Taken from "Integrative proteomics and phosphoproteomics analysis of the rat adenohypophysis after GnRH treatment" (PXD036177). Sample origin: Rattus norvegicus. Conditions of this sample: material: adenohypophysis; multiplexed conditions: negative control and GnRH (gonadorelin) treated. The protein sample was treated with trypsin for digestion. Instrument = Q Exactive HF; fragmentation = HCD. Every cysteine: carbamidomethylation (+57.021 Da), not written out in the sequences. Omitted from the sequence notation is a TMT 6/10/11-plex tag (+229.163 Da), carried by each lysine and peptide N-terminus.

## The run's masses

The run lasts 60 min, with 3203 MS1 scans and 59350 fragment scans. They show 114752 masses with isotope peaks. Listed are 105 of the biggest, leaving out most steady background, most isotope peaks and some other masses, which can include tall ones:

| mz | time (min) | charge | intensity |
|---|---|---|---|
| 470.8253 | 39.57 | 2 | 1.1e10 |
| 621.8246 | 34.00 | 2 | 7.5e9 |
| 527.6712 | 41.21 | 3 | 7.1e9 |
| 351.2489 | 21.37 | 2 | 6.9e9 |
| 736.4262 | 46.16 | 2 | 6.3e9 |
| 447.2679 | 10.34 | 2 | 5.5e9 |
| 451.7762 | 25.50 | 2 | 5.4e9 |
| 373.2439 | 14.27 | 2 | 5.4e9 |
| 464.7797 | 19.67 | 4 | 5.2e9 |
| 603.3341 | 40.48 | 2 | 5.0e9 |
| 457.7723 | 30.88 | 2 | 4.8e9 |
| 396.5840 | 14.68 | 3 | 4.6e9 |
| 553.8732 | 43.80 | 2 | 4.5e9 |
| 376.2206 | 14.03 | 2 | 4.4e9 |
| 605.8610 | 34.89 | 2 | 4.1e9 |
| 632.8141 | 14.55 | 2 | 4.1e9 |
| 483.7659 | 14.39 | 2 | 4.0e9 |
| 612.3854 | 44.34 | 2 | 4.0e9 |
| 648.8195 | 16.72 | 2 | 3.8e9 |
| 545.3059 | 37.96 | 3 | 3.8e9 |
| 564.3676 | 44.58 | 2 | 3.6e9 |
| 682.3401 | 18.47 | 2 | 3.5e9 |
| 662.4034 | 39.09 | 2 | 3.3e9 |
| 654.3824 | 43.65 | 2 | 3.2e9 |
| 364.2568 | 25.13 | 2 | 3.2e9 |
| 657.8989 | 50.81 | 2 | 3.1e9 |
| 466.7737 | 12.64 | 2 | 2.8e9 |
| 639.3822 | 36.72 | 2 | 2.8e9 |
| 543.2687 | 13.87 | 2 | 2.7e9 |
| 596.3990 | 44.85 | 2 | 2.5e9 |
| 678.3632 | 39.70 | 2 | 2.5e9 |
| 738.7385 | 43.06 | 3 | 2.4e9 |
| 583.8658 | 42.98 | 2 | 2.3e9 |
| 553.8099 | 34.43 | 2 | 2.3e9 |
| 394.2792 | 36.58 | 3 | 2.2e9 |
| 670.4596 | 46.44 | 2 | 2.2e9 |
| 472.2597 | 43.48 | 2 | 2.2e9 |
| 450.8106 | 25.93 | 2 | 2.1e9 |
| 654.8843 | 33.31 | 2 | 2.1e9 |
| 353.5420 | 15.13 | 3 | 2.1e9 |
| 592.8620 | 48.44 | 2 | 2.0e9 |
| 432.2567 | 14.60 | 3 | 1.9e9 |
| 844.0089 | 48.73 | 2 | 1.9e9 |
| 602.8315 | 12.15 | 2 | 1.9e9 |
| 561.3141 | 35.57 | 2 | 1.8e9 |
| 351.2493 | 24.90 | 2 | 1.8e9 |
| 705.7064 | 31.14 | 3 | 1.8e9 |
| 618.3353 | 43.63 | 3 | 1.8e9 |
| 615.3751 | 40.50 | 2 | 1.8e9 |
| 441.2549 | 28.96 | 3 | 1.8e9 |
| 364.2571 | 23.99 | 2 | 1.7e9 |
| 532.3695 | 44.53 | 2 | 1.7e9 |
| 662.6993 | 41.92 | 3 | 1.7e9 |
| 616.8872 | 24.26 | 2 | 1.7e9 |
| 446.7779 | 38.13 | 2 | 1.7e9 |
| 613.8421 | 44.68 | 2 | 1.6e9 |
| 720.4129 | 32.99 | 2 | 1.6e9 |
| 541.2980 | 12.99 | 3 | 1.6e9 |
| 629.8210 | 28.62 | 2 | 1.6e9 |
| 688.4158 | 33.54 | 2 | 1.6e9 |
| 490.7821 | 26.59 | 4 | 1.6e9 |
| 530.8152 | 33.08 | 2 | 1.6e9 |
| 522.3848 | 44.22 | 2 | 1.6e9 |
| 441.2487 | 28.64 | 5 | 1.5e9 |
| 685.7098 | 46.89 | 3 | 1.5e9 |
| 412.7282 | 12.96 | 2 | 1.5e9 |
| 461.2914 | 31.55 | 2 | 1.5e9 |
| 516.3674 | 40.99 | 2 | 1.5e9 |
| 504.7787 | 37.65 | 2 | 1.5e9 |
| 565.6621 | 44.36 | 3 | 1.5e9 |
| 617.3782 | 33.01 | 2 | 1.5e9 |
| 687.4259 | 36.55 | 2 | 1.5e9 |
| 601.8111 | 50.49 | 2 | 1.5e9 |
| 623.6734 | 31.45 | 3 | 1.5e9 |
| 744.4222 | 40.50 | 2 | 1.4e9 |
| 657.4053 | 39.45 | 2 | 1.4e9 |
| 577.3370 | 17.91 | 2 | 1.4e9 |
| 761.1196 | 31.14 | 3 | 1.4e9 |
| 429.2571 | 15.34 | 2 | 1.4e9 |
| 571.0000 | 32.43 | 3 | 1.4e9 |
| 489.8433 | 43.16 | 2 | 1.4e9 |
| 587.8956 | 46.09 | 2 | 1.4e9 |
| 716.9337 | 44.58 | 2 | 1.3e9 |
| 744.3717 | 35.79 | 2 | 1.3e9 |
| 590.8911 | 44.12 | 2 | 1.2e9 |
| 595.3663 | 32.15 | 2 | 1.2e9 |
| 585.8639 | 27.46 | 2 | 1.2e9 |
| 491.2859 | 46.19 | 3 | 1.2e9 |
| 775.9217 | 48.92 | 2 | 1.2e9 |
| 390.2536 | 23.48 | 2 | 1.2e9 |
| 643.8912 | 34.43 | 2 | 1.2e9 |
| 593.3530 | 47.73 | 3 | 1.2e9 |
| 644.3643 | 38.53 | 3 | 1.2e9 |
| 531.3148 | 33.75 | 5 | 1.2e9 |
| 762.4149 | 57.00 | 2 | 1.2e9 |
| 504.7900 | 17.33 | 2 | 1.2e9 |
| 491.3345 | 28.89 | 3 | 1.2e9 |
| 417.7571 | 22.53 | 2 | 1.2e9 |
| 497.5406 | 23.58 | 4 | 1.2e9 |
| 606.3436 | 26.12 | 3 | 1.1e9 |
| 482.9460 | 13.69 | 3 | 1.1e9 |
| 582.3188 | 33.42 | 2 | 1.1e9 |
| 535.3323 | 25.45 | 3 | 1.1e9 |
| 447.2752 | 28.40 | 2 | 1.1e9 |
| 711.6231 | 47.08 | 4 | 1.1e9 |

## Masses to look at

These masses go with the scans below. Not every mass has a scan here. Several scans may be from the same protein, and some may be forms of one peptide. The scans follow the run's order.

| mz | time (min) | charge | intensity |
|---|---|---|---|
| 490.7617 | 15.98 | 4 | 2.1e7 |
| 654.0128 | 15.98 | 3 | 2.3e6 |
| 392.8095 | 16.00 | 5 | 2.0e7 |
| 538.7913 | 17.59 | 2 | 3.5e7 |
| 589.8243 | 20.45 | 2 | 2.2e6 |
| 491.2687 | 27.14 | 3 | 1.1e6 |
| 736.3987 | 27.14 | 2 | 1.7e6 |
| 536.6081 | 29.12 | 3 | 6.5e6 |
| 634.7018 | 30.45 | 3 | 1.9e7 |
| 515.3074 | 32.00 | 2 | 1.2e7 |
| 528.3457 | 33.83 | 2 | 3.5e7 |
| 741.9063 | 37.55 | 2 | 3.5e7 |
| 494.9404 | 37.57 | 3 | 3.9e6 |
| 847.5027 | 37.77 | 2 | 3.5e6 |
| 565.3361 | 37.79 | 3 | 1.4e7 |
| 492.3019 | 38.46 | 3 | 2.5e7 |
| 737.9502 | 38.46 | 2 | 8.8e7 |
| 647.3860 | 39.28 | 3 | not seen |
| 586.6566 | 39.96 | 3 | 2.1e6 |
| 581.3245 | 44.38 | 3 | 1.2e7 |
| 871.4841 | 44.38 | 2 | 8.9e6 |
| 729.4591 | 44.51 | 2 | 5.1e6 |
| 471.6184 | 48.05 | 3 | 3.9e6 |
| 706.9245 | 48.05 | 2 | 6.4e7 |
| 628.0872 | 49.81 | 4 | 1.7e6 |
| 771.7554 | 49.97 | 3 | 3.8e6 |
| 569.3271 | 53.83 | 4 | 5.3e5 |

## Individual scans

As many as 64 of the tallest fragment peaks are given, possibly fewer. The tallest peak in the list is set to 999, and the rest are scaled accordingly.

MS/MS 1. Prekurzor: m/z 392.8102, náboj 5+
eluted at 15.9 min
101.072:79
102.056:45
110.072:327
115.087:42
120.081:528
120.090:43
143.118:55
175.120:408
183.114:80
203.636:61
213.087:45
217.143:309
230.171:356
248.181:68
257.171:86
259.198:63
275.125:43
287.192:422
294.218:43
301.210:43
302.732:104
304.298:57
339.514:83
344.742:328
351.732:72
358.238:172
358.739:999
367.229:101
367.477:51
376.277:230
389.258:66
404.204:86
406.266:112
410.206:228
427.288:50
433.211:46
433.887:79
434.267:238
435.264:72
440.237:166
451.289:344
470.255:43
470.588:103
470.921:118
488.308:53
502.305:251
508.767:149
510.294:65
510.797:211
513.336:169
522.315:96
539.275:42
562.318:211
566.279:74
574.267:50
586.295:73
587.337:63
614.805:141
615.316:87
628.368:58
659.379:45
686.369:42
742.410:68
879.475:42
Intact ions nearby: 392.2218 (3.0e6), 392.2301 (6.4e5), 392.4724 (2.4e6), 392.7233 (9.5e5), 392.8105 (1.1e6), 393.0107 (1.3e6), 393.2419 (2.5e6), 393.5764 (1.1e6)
Call: GFQVAPDHHNDHK [0.99]
Protein: Cytoplasmic aconitate hydratase (Aco1, Q63270)
Explained peaks: 376.277 y1 | 513.336 y2 | 257.171 y2^2+ | 628.368 y3 | 742.410 y4 | 879.475 y5 | 440.237 y5^2+ | 508.767 y6^2+ | 339.514 y6^3+ | 566.279 y7^2+ | 614.805 y8^2+ | 410.206 y8^3+ | 433.887 y9^3+ | 287.192 b1 | 434.267 b2 | 562.318 b3 | 259.198 a1 | 406.266 a2 | 101.072 imm. Q | 110.072 imm. H | 120.081 imm. F | 230.171 whole tag

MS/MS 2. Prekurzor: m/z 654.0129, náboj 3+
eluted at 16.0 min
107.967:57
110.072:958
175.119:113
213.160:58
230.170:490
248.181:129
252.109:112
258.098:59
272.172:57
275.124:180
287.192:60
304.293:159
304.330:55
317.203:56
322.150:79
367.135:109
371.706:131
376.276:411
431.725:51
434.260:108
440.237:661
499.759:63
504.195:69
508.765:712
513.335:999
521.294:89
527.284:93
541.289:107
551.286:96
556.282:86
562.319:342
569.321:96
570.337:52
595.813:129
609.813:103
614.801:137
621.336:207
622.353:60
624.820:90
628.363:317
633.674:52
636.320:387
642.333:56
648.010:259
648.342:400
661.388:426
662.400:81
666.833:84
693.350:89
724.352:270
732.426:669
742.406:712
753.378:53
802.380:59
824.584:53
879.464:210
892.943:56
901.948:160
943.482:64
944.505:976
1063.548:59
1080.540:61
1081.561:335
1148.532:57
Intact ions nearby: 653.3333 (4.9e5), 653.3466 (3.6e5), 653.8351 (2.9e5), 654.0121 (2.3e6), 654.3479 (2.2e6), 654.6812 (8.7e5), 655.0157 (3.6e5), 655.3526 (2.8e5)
The same neutral mass as scan 1, at another charge and at about the same time. Recurring here: that scan's y1, y2, y3, y4, y5, y5^2+, y6^2+ and y8^2+.
Call: GFQVAPDHHNDHK [0.99]
Protein: Cytoplasmic aconitate hydratase (Aco1, Q63270)
Explained peaks: 376.276 y1 | 513.335 y2 | 628.363 y3 | 742.406 y4 | 371.706 y4^2+ | 879.464 y5 | 440.237 y5^2+ | 508.765 y6^2+ | 614.801 y8^2+ | 287.192 b1 | 434.260 b2 | 562.319 b3 | 661.388 b4 | 732.426 b5 | 944.505 b7 | 1081.561 b8 | 541.289 b8^2+ | 609.813 b9^2+ | 666.833 b10^2+ | 724.352 b11^2+ | 431.725 y5-NH3^2+ | 499.759 y6-H2O^2+ | 1063.548 b8-H2O | 648.010 parent-H2O^3+ | 648.342 parent-NH3^3+ | 252.109 internal HN | 275.124 internal HH | 367.135 internal HND | 504.195 internal DHHN | 110.072 imm. H | 230.170 whole tag

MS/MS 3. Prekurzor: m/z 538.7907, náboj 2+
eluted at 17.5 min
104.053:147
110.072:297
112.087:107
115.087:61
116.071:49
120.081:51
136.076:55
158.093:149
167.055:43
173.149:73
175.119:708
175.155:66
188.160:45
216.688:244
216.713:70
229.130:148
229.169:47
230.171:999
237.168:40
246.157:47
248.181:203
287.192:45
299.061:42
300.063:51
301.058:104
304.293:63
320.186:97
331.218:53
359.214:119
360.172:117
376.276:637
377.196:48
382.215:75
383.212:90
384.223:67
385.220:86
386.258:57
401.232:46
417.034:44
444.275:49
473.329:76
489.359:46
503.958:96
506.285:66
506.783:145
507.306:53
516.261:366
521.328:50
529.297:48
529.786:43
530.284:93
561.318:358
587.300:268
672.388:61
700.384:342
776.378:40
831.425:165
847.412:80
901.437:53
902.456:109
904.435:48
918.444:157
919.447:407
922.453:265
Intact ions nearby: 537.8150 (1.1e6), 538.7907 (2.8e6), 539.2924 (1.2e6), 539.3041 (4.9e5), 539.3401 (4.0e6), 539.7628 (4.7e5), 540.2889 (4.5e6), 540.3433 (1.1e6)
Call: GNDAIMAR [0.99]
Protein: Cytoplasmic aconitate hydratase (Aco1, Q63270)
Explained peaks: 175.119 y1 | 246.157 y2 | 377.196 y3 | 561.318 y5 | 287.192 b1 | 401.232 b2 | 516.261 b3 | 587.300 b4 | 700.384 b5 | 831.425 b6 | 902.456 b7 | 158.093 y1-NH3 | 229.130 y2-NH3 | 360.172 y3-NH3 | 672.388 a5 | 529.786 parent-H2O^2+ | 104.053 imm. M | 112.087 imm. R-NH3 | 230.171 whole tag

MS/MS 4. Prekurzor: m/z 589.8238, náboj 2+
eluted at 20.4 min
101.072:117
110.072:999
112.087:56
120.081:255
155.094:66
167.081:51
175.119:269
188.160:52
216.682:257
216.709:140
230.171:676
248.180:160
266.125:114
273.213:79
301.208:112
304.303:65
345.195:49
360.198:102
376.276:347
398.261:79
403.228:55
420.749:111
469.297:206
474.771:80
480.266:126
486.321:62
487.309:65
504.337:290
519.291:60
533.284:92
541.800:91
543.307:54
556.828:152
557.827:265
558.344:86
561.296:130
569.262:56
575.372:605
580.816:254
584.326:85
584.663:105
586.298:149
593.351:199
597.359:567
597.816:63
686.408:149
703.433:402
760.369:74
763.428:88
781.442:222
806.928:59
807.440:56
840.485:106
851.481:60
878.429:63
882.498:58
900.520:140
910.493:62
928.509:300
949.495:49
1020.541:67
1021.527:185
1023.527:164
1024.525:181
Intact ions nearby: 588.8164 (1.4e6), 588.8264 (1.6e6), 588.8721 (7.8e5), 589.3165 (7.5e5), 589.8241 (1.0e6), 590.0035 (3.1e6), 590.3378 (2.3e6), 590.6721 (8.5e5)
Call: unknown

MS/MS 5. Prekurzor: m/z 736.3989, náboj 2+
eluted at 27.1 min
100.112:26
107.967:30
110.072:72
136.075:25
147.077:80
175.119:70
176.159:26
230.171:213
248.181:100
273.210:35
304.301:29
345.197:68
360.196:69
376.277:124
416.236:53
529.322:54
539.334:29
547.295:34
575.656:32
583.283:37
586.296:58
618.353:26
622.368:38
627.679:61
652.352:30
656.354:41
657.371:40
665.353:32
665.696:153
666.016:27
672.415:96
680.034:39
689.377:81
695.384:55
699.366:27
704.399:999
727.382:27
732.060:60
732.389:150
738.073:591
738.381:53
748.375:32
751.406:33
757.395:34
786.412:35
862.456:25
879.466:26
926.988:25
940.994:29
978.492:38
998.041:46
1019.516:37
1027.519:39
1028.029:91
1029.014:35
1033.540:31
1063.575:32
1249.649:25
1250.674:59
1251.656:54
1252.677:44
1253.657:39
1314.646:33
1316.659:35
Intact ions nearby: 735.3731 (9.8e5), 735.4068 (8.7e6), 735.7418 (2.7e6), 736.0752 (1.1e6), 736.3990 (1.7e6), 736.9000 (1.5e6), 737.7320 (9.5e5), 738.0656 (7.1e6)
Call: DALQEM(ox)YK [0.90]
Protein: 1-acylglycerol-3-phosphate O-acyltransferase 3 (Predicted), isoform CRA_b (Agpat3, A6JK33)
Explained peaks: 376.277 y1 | 539.334 y2 | 345.197 b1 | 416.236 b2 | 529.322 b3 | 657.371 b4 | 786.412 b5 | 704.399 parent-CH4SO^2+ | 727.382 parent-H2O^2+ | 136.075 imm. Y | 230.171 whole tag

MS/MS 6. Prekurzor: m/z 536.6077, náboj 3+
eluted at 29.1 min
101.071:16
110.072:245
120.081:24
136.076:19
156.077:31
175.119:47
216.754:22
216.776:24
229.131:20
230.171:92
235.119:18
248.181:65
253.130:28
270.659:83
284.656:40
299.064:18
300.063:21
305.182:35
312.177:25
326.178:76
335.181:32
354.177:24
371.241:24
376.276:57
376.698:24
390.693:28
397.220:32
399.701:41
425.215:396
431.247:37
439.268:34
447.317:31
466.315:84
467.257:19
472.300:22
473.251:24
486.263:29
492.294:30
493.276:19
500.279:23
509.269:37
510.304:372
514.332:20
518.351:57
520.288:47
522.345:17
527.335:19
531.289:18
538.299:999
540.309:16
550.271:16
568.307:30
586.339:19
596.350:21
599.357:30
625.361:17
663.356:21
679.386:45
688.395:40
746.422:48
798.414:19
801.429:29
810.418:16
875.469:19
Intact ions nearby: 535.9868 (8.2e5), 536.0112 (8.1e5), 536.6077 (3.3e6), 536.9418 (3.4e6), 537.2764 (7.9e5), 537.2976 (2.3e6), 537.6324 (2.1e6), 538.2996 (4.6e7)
Call: NSHTEFLDIM(ox)R [0.99]
Protein: Deoxyribonuclease TATDN1 (Tatdn1, A0A8I6AHP3)
Explained peaks: 175.119 y1 | 550.271 y4 | 663.356 y5 | 810.418 y6 | 431.247 b2 | 568.307 b3 | 284.656 b3^2+ | 335.181 b4^2+ | 399.701 b5^2+ | 371.241 y3-CH4SO | 599.357 y5-CH4SO | 746.422 y6-CH4SO | 875.469 y7-CH4SO | 326.178 b4-H2O^2+ | 390.693 b5-H2O^2+ | 540.309 a3 | 110.072 imm. H | 120.081 imm. F | 230.171 whole tag

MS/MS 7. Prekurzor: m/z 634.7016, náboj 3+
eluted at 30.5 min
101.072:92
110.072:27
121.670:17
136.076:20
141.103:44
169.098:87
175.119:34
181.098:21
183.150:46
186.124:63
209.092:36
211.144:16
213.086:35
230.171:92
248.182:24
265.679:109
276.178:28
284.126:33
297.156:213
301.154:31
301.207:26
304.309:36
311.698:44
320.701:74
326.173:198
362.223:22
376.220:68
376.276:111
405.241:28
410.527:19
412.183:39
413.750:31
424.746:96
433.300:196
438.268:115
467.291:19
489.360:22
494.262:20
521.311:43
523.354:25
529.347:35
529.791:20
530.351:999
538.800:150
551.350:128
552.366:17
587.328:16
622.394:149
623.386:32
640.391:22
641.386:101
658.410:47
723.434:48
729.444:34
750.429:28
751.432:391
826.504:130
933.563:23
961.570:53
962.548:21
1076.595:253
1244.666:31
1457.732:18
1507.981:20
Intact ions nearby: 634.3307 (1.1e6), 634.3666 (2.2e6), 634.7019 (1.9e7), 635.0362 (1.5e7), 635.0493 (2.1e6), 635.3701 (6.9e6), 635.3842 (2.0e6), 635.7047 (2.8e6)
Call: AHLAEPLDPAQPGK [0.99]
Protein: Cytoplasmic aconitate hydratase (Aco1, Q63270)
Explained peaks: 376.276 y1 | 433.300 y2 | 530.351 y3 | 265.679 y3^2+ | 658.410 y4 | 729.444 y5 | 826.504 y6 | 413.750 y6^2+ | 301.207 b1 | 438.268 b2 | 551.350 b3 | 276.178 b3^2+ | 622.394 b4 | 311.698 b4^2+ | 751.432 b5 | 376.220 b5^2+ | 424.746 b6^2+ | 961.570 b7 | 1076.595 b8 | 538.800 b8^2+ | 587.328 b9^2+ | 641.386 y4-NH3 | 405.241 y6-NH3^2+ | 529.791 b8-H2O^2+ | 523.354 a3 | 723.434 a5 | 141.103 internal PA-CO | 169.098 internal PA | 183.150 internal PL-CO | 211.144 internal PL | 213.086 internal DP | 284.126 internal DPA | 297.156 internal PAQ | 326.173 internal PLD | 412.183 internal DPAQ | 494.262 internal PLDPA | 101.072 imm. Q | 110.072 imm. H | 230.171 whole tag

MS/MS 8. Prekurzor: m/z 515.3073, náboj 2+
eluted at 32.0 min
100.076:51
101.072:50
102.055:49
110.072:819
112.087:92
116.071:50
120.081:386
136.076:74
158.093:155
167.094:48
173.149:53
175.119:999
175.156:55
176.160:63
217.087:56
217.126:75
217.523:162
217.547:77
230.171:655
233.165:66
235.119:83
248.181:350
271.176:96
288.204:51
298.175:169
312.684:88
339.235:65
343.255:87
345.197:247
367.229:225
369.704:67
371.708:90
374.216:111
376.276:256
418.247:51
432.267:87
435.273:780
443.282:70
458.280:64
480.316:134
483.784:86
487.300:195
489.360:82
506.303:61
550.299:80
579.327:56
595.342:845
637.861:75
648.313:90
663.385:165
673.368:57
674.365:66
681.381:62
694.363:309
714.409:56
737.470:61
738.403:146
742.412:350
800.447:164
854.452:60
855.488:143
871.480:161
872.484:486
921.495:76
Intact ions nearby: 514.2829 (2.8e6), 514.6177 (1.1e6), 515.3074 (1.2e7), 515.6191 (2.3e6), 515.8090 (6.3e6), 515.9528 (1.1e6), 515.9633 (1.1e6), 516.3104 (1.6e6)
Call: no peptide assigned

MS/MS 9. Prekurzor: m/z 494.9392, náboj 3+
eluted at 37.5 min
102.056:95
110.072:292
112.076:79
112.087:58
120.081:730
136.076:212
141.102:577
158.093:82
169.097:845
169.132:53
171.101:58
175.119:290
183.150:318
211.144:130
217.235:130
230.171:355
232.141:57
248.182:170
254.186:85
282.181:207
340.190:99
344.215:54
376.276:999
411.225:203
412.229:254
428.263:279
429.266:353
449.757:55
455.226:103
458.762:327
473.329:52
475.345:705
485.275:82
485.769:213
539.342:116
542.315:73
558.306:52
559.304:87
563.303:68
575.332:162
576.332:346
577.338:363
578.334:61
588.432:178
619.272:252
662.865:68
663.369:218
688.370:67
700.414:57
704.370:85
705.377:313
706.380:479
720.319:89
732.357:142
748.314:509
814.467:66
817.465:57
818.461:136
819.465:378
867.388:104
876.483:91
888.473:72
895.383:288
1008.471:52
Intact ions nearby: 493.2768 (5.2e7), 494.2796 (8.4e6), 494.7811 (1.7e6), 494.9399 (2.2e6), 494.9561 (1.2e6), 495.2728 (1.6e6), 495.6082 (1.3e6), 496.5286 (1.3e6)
Call: NCDEFLVK [0.99]
Protein: Cytoplasmic aconitate hydratase (Aco1, Q63270)
Explained peaks: 376.276 y1 | 475.345 y2 | 588.432 y3 | 344.215 b1 | 619.272 b3 | 748.314 b4 | 895.383 b5 | 1008.471 b6 | 720.319 a4 | 867.388 a5 | 102.056 imm. E | 120.081 imm. F | 230.171 whole tag

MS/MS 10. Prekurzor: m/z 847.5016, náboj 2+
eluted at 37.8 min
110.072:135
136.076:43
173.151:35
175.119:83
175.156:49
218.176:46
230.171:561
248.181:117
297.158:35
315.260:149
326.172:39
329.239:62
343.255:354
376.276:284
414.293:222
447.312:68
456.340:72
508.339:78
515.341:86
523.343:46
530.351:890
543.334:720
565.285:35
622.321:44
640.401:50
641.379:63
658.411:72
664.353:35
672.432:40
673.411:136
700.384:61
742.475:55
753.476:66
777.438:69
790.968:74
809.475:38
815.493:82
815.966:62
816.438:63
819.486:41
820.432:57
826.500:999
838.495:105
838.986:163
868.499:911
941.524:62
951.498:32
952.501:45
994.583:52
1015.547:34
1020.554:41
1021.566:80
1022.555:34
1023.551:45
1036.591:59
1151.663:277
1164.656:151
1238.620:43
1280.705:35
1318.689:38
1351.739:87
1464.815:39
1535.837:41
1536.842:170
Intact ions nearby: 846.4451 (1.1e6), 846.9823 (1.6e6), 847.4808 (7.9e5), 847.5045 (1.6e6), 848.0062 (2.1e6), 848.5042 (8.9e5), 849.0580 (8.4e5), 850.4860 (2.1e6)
Compared with scan 7, this peptide measures about 208.09 Da lighter. The peaks in common include scan 7's y1, y3, y4 and y6. Shifted by that mass: that scan's b3 to 343.255 (b1 here), b4 to 414.293 (b2 here), b5 to 543.334 (b3 here), b7 to 753.476 (b5 here), b8 to 868.499 (b6 here).
Call: LAEPLDPAQPGK [0.99]
Protein: Cytoplasmic aconitate hydratase (Aco1, Q63270)
Explained peaks: 376.276 y1 | 530.351 y3 | 658.411 y4 | 826.500 y6 | 941.524 y7 | 1151.663 y9 | 1280.705 y10 | 1351.739 y11 | 343.255 b1 | 414.293 b2 | 543.334 b3 | 753.476 b5 | 868.499 b6 | 1036.591 b8 | 1164.656 b9 | 640.401 y4-H2O | 641.379 y4-NH3 | 809.475 y6-NH3 | 315.260 a1 | 515.341 a3 | 838.495 parent-H2O^2+ | 838.986 parent-NH3^2+ | 297.158 internal PAQ | 326.172 internal PLD | 622.321 internal PLDPAQ | 230.171 whole tag

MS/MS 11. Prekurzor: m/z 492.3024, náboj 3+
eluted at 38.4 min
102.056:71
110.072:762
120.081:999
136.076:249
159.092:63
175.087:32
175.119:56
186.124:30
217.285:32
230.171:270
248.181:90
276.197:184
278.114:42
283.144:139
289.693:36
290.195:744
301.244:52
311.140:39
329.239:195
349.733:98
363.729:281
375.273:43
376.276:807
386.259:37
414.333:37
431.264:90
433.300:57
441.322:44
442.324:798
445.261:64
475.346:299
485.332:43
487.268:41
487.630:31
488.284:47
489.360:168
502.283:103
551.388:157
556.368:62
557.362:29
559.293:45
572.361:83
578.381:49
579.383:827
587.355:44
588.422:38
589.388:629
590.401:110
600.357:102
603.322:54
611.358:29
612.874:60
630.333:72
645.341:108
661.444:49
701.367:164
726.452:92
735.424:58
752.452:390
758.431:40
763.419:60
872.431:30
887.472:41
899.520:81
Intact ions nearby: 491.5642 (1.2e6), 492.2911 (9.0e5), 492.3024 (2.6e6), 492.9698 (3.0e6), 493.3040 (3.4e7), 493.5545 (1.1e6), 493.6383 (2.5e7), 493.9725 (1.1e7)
Call: TEANLEVLK [0.90]
Protein: Deoxyribonuclease TATDN1 (Tatdn1, A0A8I6AHP3)
Explained peaks: 376.276 y1 | 489.360 y2 | 588.422 y3 | 645.341 b4 | 758.431 b5 | 887.472 b6 | 102.056 imm. E | 230.171 whole tag

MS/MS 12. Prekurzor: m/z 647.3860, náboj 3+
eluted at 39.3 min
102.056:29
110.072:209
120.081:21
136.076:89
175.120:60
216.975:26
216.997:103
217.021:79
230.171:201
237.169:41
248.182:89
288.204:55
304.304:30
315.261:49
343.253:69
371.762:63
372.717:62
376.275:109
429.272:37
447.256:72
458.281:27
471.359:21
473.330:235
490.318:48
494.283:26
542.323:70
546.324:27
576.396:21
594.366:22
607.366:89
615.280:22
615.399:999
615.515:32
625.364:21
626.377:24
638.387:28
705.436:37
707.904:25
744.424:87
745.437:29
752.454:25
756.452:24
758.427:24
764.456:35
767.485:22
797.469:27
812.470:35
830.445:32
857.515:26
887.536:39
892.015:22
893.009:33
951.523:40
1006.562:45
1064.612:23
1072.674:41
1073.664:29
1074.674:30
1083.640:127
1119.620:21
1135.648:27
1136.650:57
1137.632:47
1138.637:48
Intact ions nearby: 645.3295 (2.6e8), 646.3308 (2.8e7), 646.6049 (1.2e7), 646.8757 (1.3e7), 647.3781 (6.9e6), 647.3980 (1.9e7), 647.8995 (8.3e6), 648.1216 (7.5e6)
Call: YTIHIPEDLKPR [0.99]
Protein: a variant or close relative of Cytoplasmic aconitate hydratase (Aco1, Q63270)
Explained peaks: 175.120 y1 | 371.762 y4^2+ | 429.272 y5^2+ | 1083.640 y7 | 542.323 y7^2+ | 494.283 b2 | 607.366 b3 | 744.424 b4 | 372.717 b4^2+ | 857.515 b5 | 812.470 internal PEDLK | 102.056 imm. E | 110.072 imm. H | 136.076 imm. Y | 230.171 whole tag

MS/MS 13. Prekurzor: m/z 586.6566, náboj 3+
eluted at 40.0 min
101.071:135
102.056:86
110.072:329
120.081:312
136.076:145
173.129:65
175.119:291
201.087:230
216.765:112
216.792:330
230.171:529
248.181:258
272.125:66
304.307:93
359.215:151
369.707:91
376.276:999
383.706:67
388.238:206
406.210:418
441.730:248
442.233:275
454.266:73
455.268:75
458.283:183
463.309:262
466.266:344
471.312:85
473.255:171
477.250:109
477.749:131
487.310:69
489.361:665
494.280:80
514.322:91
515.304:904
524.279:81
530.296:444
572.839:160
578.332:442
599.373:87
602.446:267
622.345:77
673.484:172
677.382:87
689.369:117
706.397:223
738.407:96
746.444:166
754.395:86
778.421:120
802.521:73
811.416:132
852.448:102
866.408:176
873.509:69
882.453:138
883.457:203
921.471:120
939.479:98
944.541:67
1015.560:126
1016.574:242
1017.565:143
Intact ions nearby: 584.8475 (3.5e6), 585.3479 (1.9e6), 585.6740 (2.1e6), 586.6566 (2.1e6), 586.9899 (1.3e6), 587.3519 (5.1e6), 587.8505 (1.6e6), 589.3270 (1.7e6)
Call: FM(ox)ITGGSLQDSK [0.99]
Protein: Deoxyribonuclease TATDN1 (Tatdn1, A0A8I6AHP3)
Explained peaks: 376.276 y1 | 463.309 y2 | 578.332 y3 | 706.397 y4 | 524.279 b2 | 738.407 b4 | 852.448 b6 | 939.479 b7 | 689.369 y4-NH3 | 921.471 b7-H2O | 101.071 imm. Q | 120.081 imm. F | 230.171 whole tag
Probable second peptide in the scan: SAPPGDGAAEALLK (3+, m/z 585.67): 388.238 b2 | 489.361 y2 | 602.446 y3 | 673.484 y4 | 754.395 b6 | 802.521 y5 | 811.416 b7 | 882.453 b8

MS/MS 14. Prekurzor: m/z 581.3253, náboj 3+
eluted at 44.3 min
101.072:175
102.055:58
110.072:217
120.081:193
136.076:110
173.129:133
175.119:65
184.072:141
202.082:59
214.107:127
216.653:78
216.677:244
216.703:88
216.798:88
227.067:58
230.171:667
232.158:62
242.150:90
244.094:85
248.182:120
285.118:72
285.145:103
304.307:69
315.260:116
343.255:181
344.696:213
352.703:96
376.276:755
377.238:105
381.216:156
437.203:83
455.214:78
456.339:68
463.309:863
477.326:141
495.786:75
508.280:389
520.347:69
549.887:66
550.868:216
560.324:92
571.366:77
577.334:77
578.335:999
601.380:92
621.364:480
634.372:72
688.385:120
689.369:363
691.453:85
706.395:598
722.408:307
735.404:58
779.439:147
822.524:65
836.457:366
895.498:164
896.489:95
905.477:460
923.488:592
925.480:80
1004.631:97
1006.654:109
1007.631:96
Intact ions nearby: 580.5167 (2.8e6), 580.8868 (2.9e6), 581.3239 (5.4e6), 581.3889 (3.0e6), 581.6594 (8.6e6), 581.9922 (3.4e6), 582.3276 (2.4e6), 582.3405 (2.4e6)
Against scan 13, the neutral mass is about 15.99 Da lighter. Recurring here: scan 13's y1, y2, y3 and y4. Shifted by that mass: that scan's b2 to 508.280, b4 to 722.408, b6 to 836.457, b7 to 923.488.
Call: FMITGGSLQDSK [0.99]
Protein: Deoxyribonuclease TATDN1 (Tatdn1, A0A8I6AHP3)
Explained peaks: 376.276 y1 | 463.309 y2 | 232.158 y2^2+ | 578.335 y3 | 706.395 y4 | 377.238 b1 | 508.280 b2 | 621.364 b3 | 722.408 b4 | 779.439 b5 | 836.457 b6 | 923.488 b7 | 560.324 y3-H2O | 688.385 y4-H2O | 689.369 y4-NH3 | 344.696 y4-H2O^2+ | 905.477 b7-H2O | 895.498 a7 | 184.072 internal GGS-H2O | 202.082 internal GGS | 242.150 internal LQ | 244.094 internal QD | 101.072 imm. Q | 120.081 imm. F | 230.171 whole tag

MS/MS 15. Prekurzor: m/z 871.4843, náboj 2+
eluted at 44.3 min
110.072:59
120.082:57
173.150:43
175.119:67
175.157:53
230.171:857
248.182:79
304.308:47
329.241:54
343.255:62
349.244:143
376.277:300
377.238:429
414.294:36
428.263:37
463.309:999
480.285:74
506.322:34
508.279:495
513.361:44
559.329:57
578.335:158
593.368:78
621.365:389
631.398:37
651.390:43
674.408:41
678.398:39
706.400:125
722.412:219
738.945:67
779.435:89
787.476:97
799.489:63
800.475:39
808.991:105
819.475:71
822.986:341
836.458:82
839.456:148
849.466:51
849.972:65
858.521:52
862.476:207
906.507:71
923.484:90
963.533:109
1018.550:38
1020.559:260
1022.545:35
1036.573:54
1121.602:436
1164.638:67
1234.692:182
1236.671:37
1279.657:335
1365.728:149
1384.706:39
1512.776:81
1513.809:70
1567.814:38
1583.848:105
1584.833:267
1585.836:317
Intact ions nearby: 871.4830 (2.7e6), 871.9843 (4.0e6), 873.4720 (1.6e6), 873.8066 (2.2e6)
The same neutral mass as scan 14, in a different charge state and at about the same time. The peaks in common include that scan's b4, b5, b6, b7, y1, y2, y3 and y4.
Call: FMITGGSLQDSK [0.99]
Protein: Deoxyribonuclease TATDN1 (Tatdn1, A0A8I6AHP3)
Explained peaks: 376.277 y1 | 463.309 y2 | 578.335 y3 | 706.400 y4 | 819.475 y5 | 906.507 y6 | 963.533 y7 | 1020.559 y8 | 1121.602 y9 | 1234.692 y10 | 1365.728 y11 | 377.238 b1 | 508.279 b2 | 621.365 b3 | 722.412 b4 | 779.435 b5 | 836.458 b6 | 923.484 b7 | 1036.573 b8 | 1164.638 b9 | 1279.657 b10 | 349.244 a1 | 480.285 a2 | 593.368 a3 | 862.476 parent-H2O^2+ | 120.082 imm. F | 230.171 whole tag

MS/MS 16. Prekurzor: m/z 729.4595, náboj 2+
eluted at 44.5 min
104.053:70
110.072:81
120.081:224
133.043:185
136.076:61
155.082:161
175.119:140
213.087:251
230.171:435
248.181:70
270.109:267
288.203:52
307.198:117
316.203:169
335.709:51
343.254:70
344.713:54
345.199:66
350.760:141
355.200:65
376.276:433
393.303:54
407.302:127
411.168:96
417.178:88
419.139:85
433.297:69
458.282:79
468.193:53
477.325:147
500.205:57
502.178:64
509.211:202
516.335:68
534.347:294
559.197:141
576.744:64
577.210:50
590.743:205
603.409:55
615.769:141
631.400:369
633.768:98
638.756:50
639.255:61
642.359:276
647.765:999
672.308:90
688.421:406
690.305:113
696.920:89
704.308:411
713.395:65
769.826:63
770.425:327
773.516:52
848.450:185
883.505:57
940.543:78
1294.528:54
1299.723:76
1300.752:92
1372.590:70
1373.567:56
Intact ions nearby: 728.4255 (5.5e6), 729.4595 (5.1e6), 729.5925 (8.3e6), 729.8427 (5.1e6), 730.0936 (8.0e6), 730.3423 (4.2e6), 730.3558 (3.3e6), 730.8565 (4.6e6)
Call: IN(deam)NIAVAVGK [0.60]; or IPSGEGRRK [0.05]
Protein: G protein-coupled receptor 180 (Gpr180, A0ABK0L9Z7), if the peptide is right
Explained peaks for the leading candidate: 376.276 y1 | 433.297 y2 | 603.409 y4 | 773.516 y6 | 343.254 b1 | 458.282 b2 | 230.171 whole tag

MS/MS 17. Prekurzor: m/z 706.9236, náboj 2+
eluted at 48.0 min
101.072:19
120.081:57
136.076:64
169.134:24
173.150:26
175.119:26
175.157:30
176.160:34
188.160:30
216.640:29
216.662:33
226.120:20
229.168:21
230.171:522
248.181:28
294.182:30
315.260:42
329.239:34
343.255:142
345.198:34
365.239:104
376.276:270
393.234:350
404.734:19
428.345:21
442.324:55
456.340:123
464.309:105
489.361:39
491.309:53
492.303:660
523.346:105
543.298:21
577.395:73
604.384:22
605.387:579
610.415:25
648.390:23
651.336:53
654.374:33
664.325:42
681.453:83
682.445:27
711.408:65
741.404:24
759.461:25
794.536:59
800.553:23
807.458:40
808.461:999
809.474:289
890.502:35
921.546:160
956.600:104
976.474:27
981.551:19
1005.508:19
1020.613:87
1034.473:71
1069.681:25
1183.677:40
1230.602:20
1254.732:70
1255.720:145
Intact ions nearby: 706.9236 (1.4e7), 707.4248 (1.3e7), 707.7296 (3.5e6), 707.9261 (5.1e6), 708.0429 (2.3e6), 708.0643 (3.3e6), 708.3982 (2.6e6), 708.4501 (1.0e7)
Call: YVIPGMFK [0.99]
Protein: Cytoplasmic aconitate hydratase (Aco1, Q63270)
Explained peaks: 376.276 y1 | 523.346 y2 | 711.408 y4 | 808.461 y5 | 404.734 y5^2+ | 921.546 y6 | 1020.613 y7 | 393.234 b1 | 492.303 b2 | 605.387 b3 | 759.461 b5 | 890.502 b6 | 365.239 a1 | 464.309 a2 | 577.395 a3 | 120.081 imm. F | 136.076 imm. Y | 230.171 whole tag

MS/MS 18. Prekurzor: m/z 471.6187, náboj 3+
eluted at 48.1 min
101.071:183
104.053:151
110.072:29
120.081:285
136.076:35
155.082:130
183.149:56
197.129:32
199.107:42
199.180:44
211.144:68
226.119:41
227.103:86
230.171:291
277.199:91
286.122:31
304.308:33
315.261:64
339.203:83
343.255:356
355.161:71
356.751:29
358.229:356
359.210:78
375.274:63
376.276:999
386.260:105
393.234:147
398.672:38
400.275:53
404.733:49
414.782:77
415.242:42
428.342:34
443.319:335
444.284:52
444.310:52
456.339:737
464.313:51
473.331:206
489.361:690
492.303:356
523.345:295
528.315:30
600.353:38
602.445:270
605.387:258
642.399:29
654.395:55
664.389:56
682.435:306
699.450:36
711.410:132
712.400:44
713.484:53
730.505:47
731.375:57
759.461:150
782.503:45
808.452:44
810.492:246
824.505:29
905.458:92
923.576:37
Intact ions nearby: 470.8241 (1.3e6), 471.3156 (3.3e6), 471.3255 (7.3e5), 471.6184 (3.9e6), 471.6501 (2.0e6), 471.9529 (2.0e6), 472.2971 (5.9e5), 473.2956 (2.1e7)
The same neutral mass as scan 17, at another charge and at about the same time. Recurring here: scan 17's b2, b3, b5, y1, y2, y4, y5 and y5^2+.
Call: YVIPGMFK [0.99]
Protein: Cytoplasmic aconitate hydratase (Aco1, Q63270)
Explained peaks: 376.276 y1 | 523.345 y2 | 711.410 y4 | 808.452 y5 | 404.733 y5^2+ | 393.234 b1 | 492.303 b2 | 605.387 b3 | 759.461 b5 | 286.122 internal PGM | 104.053 imm. M | 120.081 imm. F | 136.076 imm. Y | 230.171 whole tag

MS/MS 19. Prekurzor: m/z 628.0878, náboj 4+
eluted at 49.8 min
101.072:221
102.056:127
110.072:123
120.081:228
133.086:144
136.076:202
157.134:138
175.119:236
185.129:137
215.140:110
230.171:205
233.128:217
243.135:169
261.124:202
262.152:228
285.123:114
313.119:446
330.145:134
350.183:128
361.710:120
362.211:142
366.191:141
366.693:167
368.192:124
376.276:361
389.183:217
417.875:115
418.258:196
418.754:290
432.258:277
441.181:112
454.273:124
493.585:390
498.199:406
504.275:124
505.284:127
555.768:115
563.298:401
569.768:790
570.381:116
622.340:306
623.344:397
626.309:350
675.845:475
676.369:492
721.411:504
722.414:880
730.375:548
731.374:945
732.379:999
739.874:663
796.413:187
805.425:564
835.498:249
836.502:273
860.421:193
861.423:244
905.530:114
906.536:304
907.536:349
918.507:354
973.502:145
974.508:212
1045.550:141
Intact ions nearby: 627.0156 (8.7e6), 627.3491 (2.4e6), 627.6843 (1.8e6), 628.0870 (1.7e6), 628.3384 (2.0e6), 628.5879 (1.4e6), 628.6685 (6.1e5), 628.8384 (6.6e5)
Call: DRNEPCHIVQILEIMSAVR [0.99]
Protein: Deoxyribonuclease TATDN1 (Tatdn1, A0A8I6AHP3)
Explained peaks: 175.119 y1 | 432.258 y4 | 563.298 y5 | 805.425 y7 | 918.507 y8 | 569.768 b7^2+ | 626.309 b8^2+ | 417.875 b8^3+ | 675.845 b9^2+ | 739.874 b10^2+ | 493.585 b10^3+ | 796.413 b11^2+ | 101.072 imm. Q | 102.056 imm. E | 110.072 imm. H | 230.171 whole tag

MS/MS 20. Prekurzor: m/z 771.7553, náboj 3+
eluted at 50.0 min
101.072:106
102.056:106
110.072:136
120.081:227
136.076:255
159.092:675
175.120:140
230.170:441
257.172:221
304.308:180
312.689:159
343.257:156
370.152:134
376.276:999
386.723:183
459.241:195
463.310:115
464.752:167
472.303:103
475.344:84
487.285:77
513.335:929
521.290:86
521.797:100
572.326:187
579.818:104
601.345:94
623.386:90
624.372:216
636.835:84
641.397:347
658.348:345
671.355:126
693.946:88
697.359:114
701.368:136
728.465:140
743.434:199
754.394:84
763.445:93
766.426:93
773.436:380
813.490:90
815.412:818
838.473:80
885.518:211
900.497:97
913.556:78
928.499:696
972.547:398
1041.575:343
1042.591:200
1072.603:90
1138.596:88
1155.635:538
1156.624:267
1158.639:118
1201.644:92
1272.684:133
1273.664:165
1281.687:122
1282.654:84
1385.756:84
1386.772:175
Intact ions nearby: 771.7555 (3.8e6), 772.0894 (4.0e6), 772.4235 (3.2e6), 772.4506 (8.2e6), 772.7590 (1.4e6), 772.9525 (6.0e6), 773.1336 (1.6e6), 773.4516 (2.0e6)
Call: NDIENILNWSIMQHK [0.99]
Protein: Cytoplasmic aconitate hydratase (Aco1, Q63270)
Explained peaks: 376.276 y1 | 513.335 y2 | 257.172 y2^2+ | 641.397 y3 | 386.723 y4^2+ | 885.518 y5 | 972.547 y6 | 1158.639 y7 | 579.818 y7^2+ | 1272.684 y8 | 636.835 y8^2+ | 1385.756 y9 | 459.241 b2 | 572.326 b3 | 701.368 b4 | 815.412 b5 | 928.499 b6 | 1041.575 b7 | 1155.635 b8 | 623.386 y3-H2O | 624.372 y3-NH3 | 312.689 y3-NH3^2+ | 1138.596 b8-NH3 | 900.497 a6 | 101.072 imm. Q | 102.056 imm. E | 110.072 imm. H | 159.092 imm. W | 230.170 whole tag
Probable second peptide in the scan: LEEVLVNELTR (2+, m/z 772.45): 175.120 y1 | 601.345 b3 | 813.490 b5 | 1072.603 y9 | 1201.644 y10

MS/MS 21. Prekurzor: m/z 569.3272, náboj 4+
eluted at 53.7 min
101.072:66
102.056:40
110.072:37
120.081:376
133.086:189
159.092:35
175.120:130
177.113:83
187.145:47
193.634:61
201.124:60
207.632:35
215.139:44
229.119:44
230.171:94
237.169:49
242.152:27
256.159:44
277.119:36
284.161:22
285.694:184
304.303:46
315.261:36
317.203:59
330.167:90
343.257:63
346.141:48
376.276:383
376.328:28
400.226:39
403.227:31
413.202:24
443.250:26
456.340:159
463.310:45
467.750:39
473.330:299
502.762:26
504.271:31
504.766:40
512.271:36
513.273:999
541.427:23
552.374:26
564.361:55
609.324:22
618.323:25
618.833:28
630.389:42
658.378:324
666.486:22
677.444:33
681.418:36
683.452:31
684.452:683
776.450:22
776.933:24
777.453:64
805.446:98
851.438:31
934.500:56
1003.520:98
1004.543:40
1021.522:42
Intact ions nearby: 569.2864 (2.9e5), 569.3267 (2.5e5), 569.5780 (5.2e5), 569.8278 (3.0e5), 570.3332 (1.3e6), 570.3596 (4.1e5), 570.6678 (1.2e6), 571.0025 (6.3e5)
Call: SPPFFESLTLDLQPPK [0.99]
Protein: Cytoplasmic aconitate hydratase (Aco1, Q63270)
Explained peaks: 376.276 y1 | 473.330 y2 | 237.169 y2^2+ | 285.694 y3^2+ | 317.203 b1 | 658.378 b4 | 805.446 b5 | 1021.522 b7 | 552.374 y3-H2O | 681.418 y4-NH3 | 1003.520 b7-H2O | 777.453 a5 | 330.167 internal ESL | 443.250 internal LTLD | 101.072 imm. Q | 102.056 imm. E | 120.081 imm. F | 230.171 whole tag

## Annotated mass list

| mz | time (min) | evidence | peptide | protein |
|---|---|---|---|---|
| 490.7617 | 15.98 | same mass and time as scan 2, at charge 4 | GFQVAPDHHNDHK | Aco1 |
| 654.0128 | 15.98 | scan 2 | GFQVAPDHHNDHK | Aco1 |
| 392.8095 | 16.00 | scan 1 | GFQVAPDHHNDHK | Aco1 |
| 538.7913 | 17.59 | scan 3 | GNDAIMAR | Aco1 |
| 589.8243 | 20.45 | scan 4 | unlabelled | - |
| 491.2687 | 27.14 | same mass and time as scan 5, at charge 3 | DALQEM(ox)YK | Agpat3 |
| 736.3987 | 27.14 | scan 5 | DALQEM(ox)YK | Agpat3 |
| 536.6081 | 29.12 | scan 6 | NSHTEFLDIM(ox)R | Tatdn1 |
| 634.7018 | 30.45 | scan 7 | AHLAEPLDPAQPGK | Aco1 |
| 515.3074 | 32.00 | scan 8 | unlabelled | - |
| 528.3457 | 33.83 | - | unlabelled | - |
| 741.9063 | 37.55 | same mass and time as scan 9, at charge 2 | NCDEFLVK | Aco1 |
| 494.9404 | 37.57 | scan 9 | NCDEFLVK | Aco1 |
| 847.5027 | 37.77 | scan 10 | LAEPLDPAQPGK | Aco1 |
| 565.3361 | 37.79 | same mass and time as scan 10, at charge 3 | LAEPLDPAQPGK | Aco1 |
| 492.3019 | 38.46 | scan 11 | TEANLEVLK | Tatdn1 |
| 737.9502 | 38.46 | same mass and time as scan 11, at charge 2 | TEANLEVLK | Tatdn1 |
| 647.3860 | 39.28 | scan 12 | YTIHIPEDLKPR | a variant or close relative of Aco1 |
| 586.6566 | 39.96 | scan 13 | FM(ox)ITGGSLQDSK | Tatdn1 |
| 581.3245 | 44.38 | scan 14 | FMITGGSLQDSK | Tatdn1 |
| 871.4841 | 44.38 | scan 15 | FMITGGSLQDSK | Tatdn1 |
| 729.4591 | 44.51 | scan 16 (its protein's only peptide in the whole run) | IN(deam)NIAVAVGK (uncertain) | Gpr180, if the peptide is right (rests on one peptide) |
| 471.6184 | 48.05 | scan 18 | YVIPGMFK | Aco1 |
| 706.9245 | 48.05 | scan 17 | YVIPGMFK | Aco1 |
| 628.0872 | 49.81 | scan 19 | DRNEPCHIVQILEIMSAVR | Tatdn1 |
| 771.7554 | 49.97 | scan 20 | NDIENILNWSIMQHK | Aco1 |
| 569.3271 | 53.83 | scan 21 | SPPFFESLTLDLQPPK | Aco1 |

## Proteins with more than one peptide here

- Scans 1, 2, 3, 7, 9, 10, 12, 17, 18, 20 and 21: 9 peptides of Cytoplasmic aconitate hydratase (Aco1, Q63270) or of its close relatives.
- Scans 6, 11, 13, 14, 15 and 19: 4 peptides of Deoxyribonuclease TATDN1 (Tatdn1, A0A8I6AHP3). These scans cover residues 47-58, 152-162, 202-210 and 256-274 of its 295 residues.